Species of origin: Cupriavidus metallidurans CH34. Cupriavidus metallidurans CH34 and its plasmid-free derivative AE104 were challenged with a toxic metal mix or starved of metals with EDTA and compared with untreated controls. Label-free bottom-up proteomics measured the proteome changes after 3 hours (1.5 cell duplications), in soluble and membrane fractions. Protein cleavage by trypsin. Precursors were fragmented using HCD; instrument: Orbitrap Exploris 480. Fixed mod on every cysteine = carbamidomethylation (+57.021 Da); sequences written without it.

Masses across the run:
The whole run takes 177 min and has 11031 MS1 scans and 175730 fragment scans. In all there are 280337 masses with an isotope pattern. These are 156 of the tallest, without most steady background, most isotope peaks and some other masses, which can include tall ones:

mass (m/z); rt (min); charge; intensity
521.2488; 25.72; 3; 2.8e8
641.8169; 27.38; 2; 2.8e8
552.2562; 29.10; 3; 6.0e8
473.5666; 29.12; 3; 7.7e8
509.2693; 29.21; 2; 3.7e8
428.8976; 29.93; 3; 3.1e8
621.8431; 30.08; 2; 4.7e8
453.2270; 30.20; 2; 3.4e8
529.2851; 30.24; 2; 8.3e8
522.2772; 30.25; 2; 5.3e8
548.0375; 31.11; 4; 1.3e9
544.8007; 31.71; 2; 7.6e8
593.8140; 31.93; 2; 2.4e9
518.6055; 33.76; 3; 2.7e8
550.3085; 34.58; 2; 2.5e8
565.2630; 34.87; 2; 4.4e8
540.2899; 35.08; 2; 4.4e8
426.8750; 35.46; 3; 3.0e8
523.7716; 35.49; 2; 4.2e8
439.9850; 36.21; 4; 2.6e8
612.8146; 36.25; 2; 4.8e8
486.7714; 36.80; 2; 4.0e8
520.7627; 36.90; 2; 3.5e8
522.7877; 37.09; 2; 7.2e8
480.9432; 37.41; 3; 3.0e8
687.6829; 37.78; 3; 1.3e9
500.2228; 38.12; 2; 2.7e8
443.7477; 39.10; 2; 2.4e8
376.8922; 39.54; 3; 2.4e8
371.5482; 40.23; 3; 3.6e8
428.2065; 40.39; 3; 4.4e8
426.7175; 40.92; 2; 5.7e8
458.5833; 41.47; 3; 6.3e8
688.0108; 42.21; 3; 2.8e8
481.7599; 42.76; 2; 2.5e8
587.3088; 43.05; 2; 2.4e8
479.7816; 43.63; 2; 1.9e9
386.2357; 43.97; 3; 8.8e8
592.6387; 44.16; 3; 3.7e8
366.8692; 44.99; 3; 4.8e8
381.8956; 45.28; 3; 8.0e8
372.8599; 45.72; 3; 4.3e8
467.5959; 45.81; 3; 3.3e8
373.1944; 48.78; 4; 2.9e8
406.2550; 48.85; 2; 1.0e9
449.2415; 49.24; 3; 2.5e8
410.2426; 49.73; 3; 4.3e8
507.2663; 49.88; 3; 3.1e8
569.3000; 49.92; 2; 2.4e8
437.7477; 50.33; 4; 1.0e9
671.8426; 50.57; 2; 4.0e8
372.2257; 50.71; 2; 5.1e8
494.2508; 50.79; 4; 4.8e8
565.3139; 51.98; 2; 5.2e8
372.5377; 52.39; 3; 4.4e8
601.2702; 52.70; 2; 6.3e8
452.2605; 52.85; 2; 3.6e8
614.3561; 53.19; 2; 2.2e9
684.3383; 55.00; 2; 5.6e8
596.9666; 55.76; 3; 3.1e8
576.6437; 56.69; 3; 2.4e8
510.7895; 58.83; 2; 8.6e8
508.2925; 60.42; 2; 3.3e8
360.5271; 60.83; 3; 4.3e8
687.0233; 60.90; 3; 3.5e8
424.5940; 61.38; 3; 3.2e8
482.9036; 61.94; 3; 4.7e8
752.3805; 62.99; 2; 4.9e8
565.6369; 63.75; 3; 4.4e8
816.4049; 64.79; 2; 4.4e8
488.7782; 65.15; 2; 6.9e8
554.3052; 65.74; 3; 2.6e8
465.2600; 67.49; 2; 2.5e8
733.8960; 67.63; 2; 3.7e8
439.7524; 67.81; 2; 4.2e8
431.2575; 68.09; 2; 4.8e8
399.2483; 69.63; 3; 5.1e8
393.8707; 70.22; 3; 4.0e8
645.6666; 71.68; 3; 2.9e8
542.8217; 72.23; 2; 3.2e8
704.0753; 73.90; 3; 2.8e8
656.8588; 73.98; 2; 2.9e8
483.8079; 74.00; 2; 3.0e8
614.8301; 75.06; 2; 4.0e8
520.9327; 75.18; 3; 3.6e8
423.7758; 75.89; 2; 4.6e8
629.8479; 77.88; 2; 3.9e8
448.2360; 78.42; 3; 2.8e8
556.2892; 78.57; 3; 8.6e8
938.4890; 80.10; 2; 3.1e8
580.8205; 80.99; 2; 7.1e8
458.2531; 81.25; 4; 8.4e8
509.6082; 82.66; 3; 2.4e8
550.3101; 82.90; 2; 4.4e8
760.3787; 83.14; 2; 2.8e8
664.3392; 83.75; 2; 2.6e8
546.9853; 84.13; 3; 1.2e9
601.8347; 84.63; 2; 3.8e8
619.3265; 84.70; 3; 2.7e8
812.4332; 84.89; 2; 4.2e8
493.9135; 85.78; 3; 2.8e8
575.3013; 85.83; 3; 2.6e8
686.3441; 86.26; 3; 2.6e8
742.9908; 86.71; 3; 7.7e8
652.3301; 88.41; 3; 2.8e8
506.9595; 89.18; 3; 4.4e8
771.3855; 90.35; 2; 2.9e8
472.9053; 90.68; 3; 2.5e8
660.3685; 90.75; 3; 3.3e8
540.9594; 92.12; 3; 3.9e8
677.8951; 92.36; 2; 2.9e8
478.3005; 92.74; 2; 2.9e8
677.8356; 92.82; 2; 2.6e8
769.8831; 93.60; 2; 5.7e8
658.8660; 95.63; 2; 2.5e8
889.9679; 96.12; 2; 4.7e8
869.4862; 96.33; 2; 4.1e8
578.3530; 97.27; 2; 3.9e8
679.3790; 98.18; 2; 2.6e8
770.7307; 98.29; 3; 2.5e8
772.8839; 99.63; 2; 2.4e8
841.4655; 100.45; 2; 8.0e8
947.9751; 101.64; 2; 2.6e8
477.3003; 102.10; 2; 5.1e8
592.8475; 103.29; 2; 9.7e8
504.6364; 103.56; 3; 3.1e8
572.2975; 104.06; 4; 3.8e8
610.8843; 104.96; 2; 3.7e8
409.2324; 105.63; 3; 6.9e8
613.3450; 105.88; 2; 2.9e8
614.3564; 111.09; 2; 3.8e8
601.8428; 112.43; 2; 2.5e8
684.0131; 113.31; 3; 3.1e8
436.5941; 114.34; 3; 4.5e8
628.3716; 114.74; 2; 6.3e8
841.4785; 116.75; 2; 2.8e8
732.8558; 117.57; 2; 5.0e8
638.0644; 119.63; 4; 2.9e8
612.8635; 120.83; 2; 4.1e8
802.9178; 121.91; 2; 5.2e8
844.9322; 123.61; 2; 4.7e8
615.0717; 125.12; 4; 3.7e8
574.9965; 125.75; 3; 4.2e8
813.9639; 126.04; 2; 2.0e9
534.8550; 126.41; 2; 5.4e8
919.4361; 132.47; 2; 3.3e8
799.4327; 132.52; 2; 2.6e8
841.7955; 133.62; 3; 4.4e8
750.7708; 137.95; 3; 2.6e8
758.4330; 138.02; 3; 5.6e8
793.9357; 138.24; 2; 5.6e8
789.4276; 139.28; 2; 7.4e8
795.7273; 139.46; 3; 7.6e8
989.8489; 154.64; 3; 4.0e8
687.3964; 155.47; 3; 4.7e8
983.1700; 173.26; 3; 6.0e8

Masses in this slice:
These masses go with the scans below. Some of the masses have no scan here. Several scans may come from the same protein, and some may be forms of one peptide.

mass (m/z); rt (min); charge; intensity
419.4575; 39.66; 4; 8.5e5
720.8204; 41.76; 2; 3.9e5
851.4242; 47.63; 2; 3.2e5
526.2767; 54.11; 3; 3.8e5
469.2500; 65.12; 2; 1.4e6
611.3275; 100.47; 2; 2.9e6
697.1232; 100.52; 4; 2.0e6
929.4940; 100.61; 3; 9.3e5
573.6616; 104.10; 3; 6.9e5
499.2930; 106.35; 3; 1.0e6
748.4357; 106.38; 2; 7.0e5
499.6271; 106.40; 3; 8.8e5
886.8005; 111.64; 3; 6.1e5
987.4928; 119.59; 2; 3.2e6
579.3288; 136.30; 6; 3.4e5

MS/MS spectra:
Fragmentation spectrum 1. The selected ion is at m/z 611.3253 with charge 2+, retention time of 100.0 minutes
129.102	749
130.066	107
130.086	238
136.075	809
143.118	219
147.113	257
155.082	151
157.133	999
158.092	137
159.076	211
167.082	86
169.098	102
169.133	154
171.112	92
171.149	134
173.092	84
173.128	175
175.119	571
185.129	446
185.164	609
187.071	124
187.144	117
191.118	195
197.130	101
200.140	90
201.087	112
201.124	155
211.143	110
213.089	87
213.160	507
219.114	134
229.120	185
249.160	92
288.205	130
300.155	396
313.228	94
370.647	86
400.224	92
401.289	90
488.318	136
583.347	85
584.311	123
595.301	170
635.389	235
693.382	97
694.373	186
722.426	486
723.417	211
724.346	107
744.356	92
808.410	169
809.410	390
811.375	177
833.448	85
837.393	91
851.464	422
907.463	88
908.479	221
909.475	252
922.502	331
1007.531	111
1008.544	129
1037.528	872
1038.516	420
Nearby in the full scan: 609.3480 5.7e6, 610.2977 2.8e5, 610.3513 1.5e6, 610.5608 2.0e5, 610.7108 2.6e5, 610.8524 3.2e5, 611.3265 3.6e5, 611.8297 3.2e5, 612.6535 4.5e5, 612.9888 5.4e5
Peak identities: [(175.119, "y_1 +R"), (288.205, "y_2 +L"), (401.289, "y_3 +L"), (488.318, "y_4 +S"), (635.389, "y_5 +F"), (722.426, "y_6 +S"), (851.464, "y_7 +E"), (922.502, "y_8 +A"), (1037.528, "y_9 +D"), (185.129, "b_2 +AL"), (300.155, "b_3 +D"), (158.092, "y_1-NH3"), (833.448, "y_7-H2O"), (157.133, "a_2")]
Rank 1: ALDAESFSLLR
Probability: 0.99
Protein: Acyl-CoA dehydrogenase-like protein (Rmet_5908, Q1LAQ9)

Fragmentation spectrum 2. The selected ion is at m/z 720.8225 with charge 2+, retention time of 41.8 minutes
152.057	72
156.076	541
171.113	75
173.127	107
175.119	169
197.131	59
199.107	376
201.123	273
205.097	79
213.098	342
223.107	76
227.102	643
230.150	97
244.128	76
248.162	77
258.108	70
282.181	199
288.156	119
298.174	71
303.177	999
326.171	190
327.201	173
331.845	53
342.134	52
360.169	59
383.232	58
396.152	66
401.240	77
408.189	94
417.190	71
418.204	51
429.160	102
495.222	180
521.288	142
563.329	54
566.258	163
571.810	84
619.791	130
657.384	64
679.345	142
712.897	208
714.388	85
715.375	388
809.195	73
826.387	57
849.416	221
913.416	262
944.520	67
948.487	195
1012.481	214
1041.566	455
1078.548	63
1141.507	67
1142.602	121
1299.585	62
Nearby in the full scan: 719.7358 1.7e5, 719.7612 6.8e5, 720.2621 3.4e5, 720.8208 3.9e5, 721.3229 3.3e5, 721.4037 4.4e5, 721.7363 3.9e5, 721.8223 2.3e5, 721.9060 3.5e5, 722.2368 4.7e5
Peak identities: [(248.162, "y_2 +TK"), (408.189, "y_3 +C"), (495.222, "y_4 +S"), (566.258, "y_5 +A"), (679.345, "y_6 +L"), (826.387, "y_7 +M[+15.9949]"), (913.416, "y_8 +S"), (1012.481, "y_9 +V"), (1141.507, "y_10 +E"), (619.791, "y_11 2+ +P"), (429.160, "b_4"), (230.150, "y_2-H2O"), (849.416, "y_8-CH4SO"), (948.487, "y_9-CH4SO")]
Rank 1: SDPEVSM[+15.9949]LASCTK
Probability: 0.99
Protein: Acyl-CoA dehydrogenase-like protein (Rmet_5908, Q1LAQ9)

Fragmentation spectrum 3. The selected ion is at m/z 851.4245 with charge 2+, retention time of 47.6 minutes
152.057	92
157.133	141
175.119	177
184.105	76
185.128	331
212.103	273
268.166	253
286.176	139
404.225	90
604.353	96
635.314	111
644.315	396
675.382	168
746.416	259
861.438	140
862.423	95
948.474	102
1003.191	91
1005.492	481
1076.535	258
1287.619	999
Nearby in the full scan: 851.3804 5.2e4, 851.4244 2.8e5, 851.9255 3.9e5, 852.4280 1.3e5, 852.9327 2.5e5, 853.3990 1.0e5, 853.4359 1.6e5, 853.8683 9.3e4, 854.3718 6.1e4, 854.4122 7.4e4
Peak identities: [(175.119, "y_1 +R"), (404.225, "y_3 +QT"), (675.382, "y_6 +ASL"), (746.416, "y_7 +A"), (861.438, "y_8 +D"), (948.474, "y_9 +S"), (1005.492, "y_10 +G"), (1076.535, "y_11 +A"), (1287.619, "y_13 +PN"), (644.315, "y_13 2+"), (185.128, "b_2 +AL"), (286.176, "b_3 +T"), (635.314, "y_13-H2O 2+"), (268.166, "b_3-H2O"), (157.133, "a_2"), (212.103, "internal PN")]
Rank 1: ALTEPNAGSDAASLQTR
Probability: 0.99
Protein: Acyl-CoA dehydrogenase-like protein (Rmet_5908, Q1LAQ9)

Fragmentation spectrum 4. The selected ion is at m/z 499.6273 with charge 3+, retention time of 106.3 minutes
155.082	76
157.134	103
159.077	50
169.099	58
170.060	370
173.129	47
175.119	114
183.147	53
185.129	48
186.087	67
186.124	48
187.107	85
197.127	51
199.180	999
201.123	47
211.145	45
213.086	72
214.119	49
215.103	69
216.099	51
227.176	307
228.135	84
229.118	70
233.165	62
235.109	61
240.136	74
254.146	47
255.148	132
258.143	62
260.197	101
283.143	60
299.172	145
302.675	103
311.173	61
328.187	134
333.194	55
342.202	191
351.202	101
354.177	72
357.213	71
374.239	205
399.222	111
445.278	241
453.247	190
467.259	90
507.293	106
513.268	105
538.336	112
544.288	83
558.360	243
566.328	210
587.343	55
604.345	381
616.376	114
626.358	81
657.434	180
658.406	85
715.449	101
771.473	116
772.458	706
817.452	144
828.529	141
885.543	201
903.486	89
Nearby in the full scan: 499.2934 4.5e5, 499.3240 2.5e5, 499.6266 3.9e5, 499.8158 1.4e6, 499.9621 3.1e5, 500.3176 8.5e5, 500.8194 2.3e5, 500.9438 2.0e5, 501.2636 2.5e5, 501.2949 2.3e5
Peak identities: [(351.202, "y_3 +GFK"), (507.293, "y_5 +GV"), (254.146, "y_5 2+"), (604.345, "y_6 +P"), (302.675, "y_6 2+"), (817.452, "y_9 +GGV"), (197.127, "b_2 +VP"), (453.247, "b_5 +AAN"), (566.328, "b_6 +I"), (538.336, "a_6")]
Rank 1: VPAANIIGGVPGVGFK at M+1
Probability: 0.90
Protein: Acyl-CoA dehydrogenase-like protein (Rmet_5908, Q1LAQ9)

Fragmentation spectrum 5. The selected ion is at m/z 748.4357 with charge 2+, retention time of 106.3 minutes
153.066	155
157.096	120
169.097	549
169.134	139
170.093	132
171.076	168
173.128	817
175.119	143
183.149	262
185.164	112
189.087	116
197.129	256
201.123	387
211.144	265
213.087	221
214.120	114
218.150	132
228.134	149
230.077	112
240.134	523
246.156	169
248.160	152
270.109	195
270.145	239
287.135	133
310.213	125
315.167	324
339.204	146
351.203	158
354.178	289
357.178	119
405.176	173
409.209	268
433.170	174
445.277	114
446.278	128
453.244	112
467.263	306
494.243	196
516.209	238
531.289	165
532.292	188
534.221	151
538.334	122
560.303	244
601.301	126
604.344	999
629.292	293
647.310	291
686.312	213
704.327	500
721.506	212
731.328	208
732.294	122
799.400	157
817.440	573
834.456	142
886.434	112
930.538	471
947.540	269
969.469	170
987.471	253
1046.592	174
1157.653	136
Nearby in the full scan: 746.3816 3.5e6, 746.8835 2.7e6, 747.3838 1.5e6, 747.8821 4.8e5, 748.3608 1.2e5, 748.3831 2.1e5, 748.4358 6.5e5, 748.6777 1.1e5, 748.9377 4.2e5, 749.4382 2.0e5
Peak identities: [(351.203, "y_3 +GFK"), (604.344, "y_6 +PGV"), (930.538, "y_10"), (1157.653, "y_12 +NI"), (197.129, "b_2 +VP"), (339.204, "b_4 +AA"), (453.244, "b_5 +N"), (1046.592, "b_12"), (169.134, "a_2")]
Rank 1: VPAANIIGGVPGVGFK
Probability: 0.90
Protein: Acyl-CoA dehydrogenase-like protein (Rmet_5908, Q1LAQ9)

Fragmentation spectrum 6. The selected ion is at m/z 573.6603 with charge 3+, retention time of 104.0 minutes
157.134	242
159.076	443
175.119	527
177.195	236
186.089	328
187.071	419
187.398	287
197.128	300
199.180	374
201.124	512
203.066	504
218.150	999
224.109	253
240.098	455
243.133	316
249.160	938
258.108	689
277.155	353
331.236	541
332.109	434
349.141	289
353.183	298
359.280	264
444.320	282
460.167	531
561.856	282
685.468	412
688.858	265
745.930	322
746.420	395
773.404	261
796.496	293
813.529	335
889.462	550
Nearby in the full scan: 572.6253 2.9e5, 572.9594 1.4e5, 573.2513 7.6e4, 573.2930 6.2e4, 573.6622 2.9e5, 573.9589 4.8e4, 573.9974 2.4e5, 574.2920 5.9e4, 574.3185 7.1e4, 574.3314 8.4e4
Peak identities: [(218.150, "y_2 +AK"), (331.236, "y_3 +I"), (444.320, "y_4 +I"), (685.468, "y_6 +QL"), (813.529, "y_7 +Q"), (277.155, "b_2 +LY"), (201.124, "y_2-NH3"), (796.496, "y_7-NH3"), (249.160, "a_2")]
Rank 1: LYEGTTQIQQLIIAK
Probability: 0.90
Protein: Acyl-CoA dehydrogenase-like protein (Rmet_5908, Q1LAQ9)

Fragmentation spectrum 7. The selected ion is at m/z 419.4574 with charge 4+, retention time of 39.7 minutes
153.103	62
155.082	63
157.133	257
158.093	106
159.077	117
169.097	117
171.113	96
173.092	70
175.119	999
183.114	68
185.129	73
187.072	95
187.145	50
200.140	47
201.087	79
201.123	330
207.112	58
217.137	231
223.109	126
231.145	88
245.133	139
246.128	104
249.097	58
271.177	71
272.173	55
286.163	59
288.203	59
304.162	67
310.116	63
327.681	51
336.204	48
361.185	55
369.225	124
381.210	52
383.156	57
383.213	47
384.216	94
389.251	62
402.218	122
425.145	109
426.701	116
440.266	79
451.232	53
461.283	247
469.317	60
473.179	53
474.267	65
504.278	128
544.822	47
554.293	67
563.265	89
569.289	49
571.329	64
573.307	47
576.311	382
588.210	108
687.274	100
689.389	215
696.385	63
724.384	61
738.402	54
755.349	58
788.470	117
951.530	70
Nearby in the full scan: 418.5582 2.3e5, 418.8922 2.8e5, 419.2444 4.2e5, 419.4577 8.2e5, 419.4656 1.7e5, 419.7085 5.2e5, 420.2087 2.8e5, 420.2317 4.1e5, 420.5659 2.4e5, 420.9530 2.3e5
Peak identities: [(175.119, "y_1 +R"), (461.283, "y_4 +GTK"), (231.145, "y_4 2+"), (576.311, "y_5 +N[+0.9840]"), (689.389, "y_6 +I"), (788.470, "y_7 +V"), (951.530, "y_8 +Y"), (187.072, "b_2 +AD"), (158.093, "y_1-NH3"), (159.077, "a_2"), (310.116, "internal GDH"), (425.145, "internal DGDH"), (473.179, "internal GDHY")]
Rank 1: ADLDGDHYVIN[+0.9840]GTKR
Probability: 0.99
Protein: Acyl-CoA dehydrogenase-like protein (Rmet_5908, Q1LAQ9)

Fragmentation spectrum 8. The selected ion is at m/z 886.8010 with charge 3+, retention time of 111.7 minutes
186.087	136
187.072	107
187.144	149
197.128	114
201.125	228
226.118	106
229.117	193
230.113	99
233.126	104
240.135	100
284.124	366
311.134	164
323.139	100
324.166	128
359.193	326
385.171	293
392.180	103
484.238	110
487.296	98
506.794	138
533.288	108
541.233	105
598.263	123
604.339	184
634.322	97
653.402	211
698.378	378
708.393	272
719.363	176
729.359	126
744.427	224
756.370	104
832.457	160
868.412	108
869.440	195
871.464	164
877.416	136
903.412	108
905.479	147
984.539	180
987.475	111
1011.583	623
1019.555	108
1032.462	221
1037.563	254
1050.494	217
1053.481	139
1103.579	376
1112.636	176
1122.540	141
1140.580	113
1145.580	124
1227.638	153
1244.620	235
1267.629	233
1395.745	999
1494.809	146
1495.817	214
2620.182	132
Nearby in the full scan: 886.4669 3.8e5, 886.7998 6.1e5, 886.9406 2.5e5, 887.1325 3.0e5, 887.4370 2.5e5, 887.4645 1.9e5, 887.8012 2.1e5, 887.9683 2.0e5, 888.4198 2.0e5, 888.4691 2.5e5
Peak identities: [(359.193, "y_3 +PDK"), (487.296, "y_4 +K"), (744.427, "y_7 +SLG"), (1011.583, "y_10 +PGI"), (1112.636, "y_11 +T"), (1227.638, "y_12 +D"), (1395.745, "y_14 +PA"), (698.378, "y_14 2+"), (1494.809, "y_15 +V"), (729.359, "b_9"), (903.412, "b_11 +SS"), (1050.494, "b_12 +F"), (541.233, "b_7-H2O"), (598.263, "b_8-H2O"), (1032.462, "b_12-H2O"), (1145.580, "b_13-H2O"), (1244.620, "b_14-H2O"), (284.124, "internal PAD"), (385.171, "internal PADT"), (1495.817, "y_15 iso1")]
Rank 1: TGGQGASGISSFIVPADTPGISLGKPDK at M+1
Probability: 0.90
Protein: Acyl-CoA dehydrogenase-like protein (Rmet_5908, Q1LAQ9)

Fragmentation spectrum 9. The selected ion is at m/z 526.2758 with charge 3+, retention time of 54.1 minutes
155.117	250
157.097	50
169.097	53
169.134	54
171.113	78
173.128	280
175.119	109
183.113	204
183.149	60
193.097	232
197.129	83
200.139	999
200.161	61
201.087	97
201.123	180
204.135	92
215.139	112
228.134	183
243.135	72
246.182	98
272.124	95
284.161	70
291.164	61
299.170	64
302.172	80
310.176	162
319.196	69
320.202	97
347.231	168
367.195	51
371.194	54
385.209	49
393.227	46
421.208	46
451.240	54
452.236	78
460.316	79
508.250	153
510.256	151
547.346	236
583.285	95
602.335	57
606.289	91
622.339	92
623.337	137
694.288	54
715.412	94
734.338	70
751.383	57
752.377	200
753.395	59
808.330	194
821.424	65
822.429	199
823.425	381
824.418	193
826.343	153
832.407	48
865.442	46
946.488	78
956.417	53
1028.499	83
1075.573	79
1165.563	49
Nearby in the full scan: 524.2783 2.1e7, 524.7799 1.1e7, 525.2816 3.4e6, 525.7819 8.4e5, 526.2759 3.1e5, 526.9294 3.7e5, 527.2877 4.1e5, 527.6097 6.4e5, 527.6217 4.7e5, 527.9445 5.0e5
Peak identities: [(310.176, "y_2 +YK"), (510.256, "y_4 +AE"), (623.337, "y_5 +I"), (1028.499, "y_10"), (1165.563, "y_11 +H"), (583.285, "y_11 2+"), (753.395, "y_14 2+ +VQI"), (171.113, "b_2 +AV"), (299.170, "b_3 +Q"), (421.208, "y_3-H2O")]
Rank 1: AVQIHGGAGYIAEYK
Probability: 0.90
Protein: Acyl-CoA dehydrogenase-like protein (Rmet_5908, Q1LAQ9)

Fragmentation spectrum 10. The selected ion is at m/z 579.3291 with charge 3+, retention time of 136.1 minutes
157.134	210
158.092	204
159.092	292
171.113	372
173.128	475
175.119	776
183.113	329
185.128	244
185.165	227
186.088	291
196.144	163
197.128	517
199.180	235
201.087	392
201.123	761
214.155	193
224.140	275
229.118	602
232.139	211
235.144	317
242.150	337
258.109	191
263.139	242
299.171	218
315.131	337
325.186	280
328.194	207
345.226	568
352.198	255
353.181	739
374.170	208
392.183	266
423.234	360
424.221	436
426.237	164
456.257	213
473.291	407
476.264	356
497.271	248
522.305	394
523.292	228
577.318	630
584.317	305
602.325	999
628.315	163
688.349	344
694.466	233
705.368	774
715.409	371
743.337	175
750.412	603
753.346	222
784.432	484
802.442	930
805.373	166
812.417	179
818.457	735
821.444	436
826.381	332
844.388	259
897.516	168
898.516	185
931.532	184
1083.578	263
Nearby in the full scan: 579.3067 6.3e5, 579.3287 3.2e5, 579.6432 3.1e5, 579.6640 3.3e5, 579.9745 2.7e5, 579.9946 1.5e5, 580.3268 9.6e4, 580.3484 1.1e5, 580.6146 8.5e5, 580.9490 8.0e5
Peak identities: nothing assigned
Rank 1: no reliable match

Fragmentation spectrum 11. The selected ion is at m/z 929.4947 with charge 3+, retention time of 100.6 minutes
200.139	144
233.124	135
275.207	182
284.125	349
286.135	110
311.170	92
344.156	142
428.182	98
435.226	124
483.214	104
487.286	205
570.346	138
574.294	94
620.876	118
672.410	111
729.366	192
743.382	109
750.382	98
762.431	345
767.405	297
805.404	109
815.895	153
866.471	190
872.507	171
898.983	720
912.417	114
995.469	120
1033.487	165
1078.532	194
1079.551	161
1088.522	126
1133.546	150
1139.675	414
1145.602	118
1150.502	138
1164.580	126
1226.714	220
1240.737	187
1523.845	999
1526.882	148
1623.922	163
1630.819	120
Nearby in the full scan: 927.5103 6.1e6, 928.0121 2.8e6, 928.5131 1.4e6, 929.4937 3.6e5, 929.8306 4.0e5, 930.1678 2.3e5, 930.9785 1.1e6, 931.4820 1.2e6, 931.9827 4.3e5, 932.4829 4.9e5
Peak identities: [(275.207, "y_2 +KK"), (487.286, "y_4 +PD"), (672.410, "y_6 +GK"), (872.507, "y_8 +SL"), (1139.675, "y_11 +PGI"), (570.346, "y_11 2+"), (1240.737, "y_12 +T"), (620.876, "y_12 2+"), (1523.845, "y_15 +PAD"), (762.431, "y_15 2+"), (344.156, "b_4"), (729.366, "b_9"), (284.125, "internal PAD"), (435.226, "internal ISSF")]
Rank 1: TGGQGASGISSFIVPADTPGISLGKPDKK at M+1
Probability: 0.90
Protein: Acyl-CoA dehydrogenase-like protein (Rmet_5908, Q1LAQ9)

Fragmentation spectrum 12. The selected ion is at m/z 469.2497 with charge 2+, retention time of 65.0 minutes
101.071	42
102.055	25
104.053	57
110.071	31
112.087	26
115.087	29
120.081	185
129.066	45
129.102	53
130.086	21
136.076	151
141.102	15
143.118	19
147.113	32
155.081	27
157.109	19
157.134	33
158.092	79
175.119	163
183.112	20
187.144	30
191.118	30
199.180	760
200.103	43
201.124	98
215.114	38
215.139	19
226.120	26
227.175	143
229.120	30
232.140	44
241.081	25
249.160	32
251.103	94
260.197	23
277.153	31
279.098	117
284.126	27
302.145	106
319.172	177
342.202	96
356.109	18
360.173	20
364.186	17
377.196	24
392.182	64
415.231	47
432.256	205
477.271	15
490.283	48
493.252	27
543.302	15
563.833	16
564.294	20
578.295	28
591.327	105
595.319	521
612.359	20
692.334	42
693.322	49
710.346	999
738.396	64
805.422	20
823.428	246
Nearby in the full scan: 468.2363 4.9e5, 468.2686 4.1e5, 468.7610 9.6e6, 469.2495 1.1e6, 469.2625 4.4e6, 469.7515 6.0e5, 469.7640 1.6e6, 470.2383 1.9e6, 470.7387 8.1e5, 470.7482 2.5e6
Peak identities: [(175.119, "y_1 +R"), (377.196, "y_3 +MA"), (490.283, "y_4 +L"), (591.327, "y_5 +T"), (738.396, "y_6 +F"), (129.066, "b_2 +AG"), (200.103, "b_3 +A"), (157.109, "y_1-H2O"), (158.092, "y_1-NH3"), (360.173, "y_3-NH3"), (101.071, "a_2"), (104.053, "Imm-M"), (112.087, "Imm-R-NH3"), (120.081, "Imm-F")]
Rank 1: AGAFTLMAR
Probability: 0.99
Protein: Acyl-CoA dehydrogenase-like protein (Rmet_5908, Q1LAQ9)
Likely also present: LLDYLSGR/2 at m/z 468.76, with b_2 227.175, y_2 232.140, y_3 319.172, b_3 342.202, y_4 432.256, y_5 595.319, y_6 710.346, y_7 823.428

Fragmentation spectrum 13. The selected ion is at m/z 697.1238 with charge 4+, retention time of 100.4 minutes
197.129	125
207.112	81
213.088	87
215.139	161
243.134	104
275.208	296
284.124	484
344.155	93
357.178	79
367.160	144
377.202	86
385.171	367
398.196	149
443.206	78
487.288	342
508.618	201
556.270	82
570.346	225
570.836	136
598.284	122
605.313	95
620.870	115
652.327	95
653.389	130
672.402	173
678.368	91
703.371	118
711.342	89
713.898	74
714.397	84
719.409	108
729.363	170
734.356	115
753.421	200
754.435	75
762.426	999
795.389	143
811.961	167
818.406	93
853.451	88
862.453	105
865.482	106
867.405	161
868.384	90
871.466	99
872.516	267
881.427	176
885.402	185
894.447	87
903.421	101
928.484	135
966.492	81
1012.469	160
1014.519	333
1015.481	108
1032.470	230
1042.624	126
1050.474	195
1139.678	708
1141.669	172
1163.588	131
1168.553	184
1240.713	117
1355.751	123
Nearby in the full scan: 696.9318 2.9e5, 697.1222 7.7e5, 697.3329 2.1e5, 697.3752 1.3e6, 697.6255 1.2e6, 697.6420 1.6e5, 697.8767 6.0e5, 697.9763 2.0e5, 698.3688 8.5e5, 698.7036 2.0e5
Peak identities: [(275.208, "y_2 +KK"), (487.288, "y_4 +PD"), (672.402, "y_6 +GK"), (872.516, "y_8 +SL"), (1042.624, "y_10 +GI"), (1139.678, "y_11 +P"), (570.346, "y_11 2+"), (1240.713, "y_12 +T"), (620.870, "y_12 2+"), (1355.751, "y_13 +D"), (678.368, "y_13 2+"), (713.898, "y_14 2+ +A"), (762.426, "y_15 2+ +P"), (508.618, "y_15 3+"), (811.961, "y_16 2+ +V"), (344.155, "b_4"), (729.363, "b_9"), (903.421, "b_11 +SS"), (1050.474, "b_12 +F"), (1163.588, "b_13 +I"), (753.421, "y_15-H2O 2+"), (711.342, "b_9-H2O"), (885.402, "b_11-H2O"), (1032.470, "b_12-H2O"), (197.129, "internal VP"), (213.088, "internal PD"), (284.124, "internal PAD"), (385.171, "internal PADT"), (714.397, "y_14 2+ iso1")]
Rank 1: TGGQGASGISSFIVPADTPGISLGKPDKK
Probability: 0.99
Protein: Acyl-CoA dehydrogenase-like protein (Rmet_5908, Q1LAQ9)

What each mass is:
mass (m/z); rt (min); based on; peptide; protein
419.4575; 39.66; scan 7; ADLDGDHYVIN[+0.9840]GTKR; Acyl-CoA dehydrogenase-like protein (Q1LAQ9)
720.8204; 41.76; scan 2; SDPEVSM[+15.9949]LASCTK; Acyl-CoA dehydrogenase-like protein (Q1LAQ9)
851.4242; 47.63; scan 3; ALTEPNAGSDAASLQTR; Acyl-CoA dehydrogenase-like protein (Q1LAQ9)
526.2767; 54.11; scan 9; AVQIHGGAGYIAEYK; Acyl-CoA dehydrogenase-like protein (Q1LAQ9)
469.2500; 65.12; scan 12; AGAFTLMAR; Acyl-CoA dehydrogenase-like protein (Q1LAQ9)
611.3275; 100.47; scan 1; ALDAESFSLLR; Acyl-CoA dehydrogenase-like protein (Q1LAQ9)
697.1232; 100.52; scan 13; TGGQGASGISSFIVPADTPGISLGKPDKK; Acyl-CoA dehydrogenase-like protein (Q1LAQ9)
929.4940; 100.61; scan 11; TGGQGASGISSFIVPADTPGISLGKPDKK at M+1; Acyl-CoA dehydrogenase-like protein (Q1LAQ9)
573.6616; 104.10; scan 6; LYEGTTQIQQLIIAK; Acyl-CoA dehydrogenase-like protein (Q1LAQ9)
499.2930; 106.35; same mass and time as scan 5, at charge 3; VPAANIIGGVPGVGFK; Acyl-CoA dehydrogenase-like protein (Q1LAQ9)
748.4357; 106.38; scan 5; VPAANIIGGVPGVGFK; Acyl-CoA dehydrogenase-like protein (Q1LAQ9)
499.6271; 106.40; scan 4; VPAANIIGGVPGVGFK at M+1; Acyl-CoA dehydrogenase-like protein (Q1LAQ9)
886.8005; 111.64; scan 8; TGGQGASGISSFIVPADTPGISLGKPDK at M+1; Acyl-CoA dehydrogenase-like protein (Q1LAQ9)
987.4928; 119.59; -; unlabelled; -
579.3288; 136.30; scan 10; unlabelled; -

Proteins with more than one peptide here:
- Scans 1, 2, 3, 4, 5, 6, 7, 8, 9, 11, 12 and 13: 10 peptides of Acyl-CoA dehydrogenase-like protein (Rmet_5908, Q1LAQ9). These scans cover residues 2-12, 123-154, 162-199, 217-232, 313-325, 339-353 and 366-380 of its 385 residues.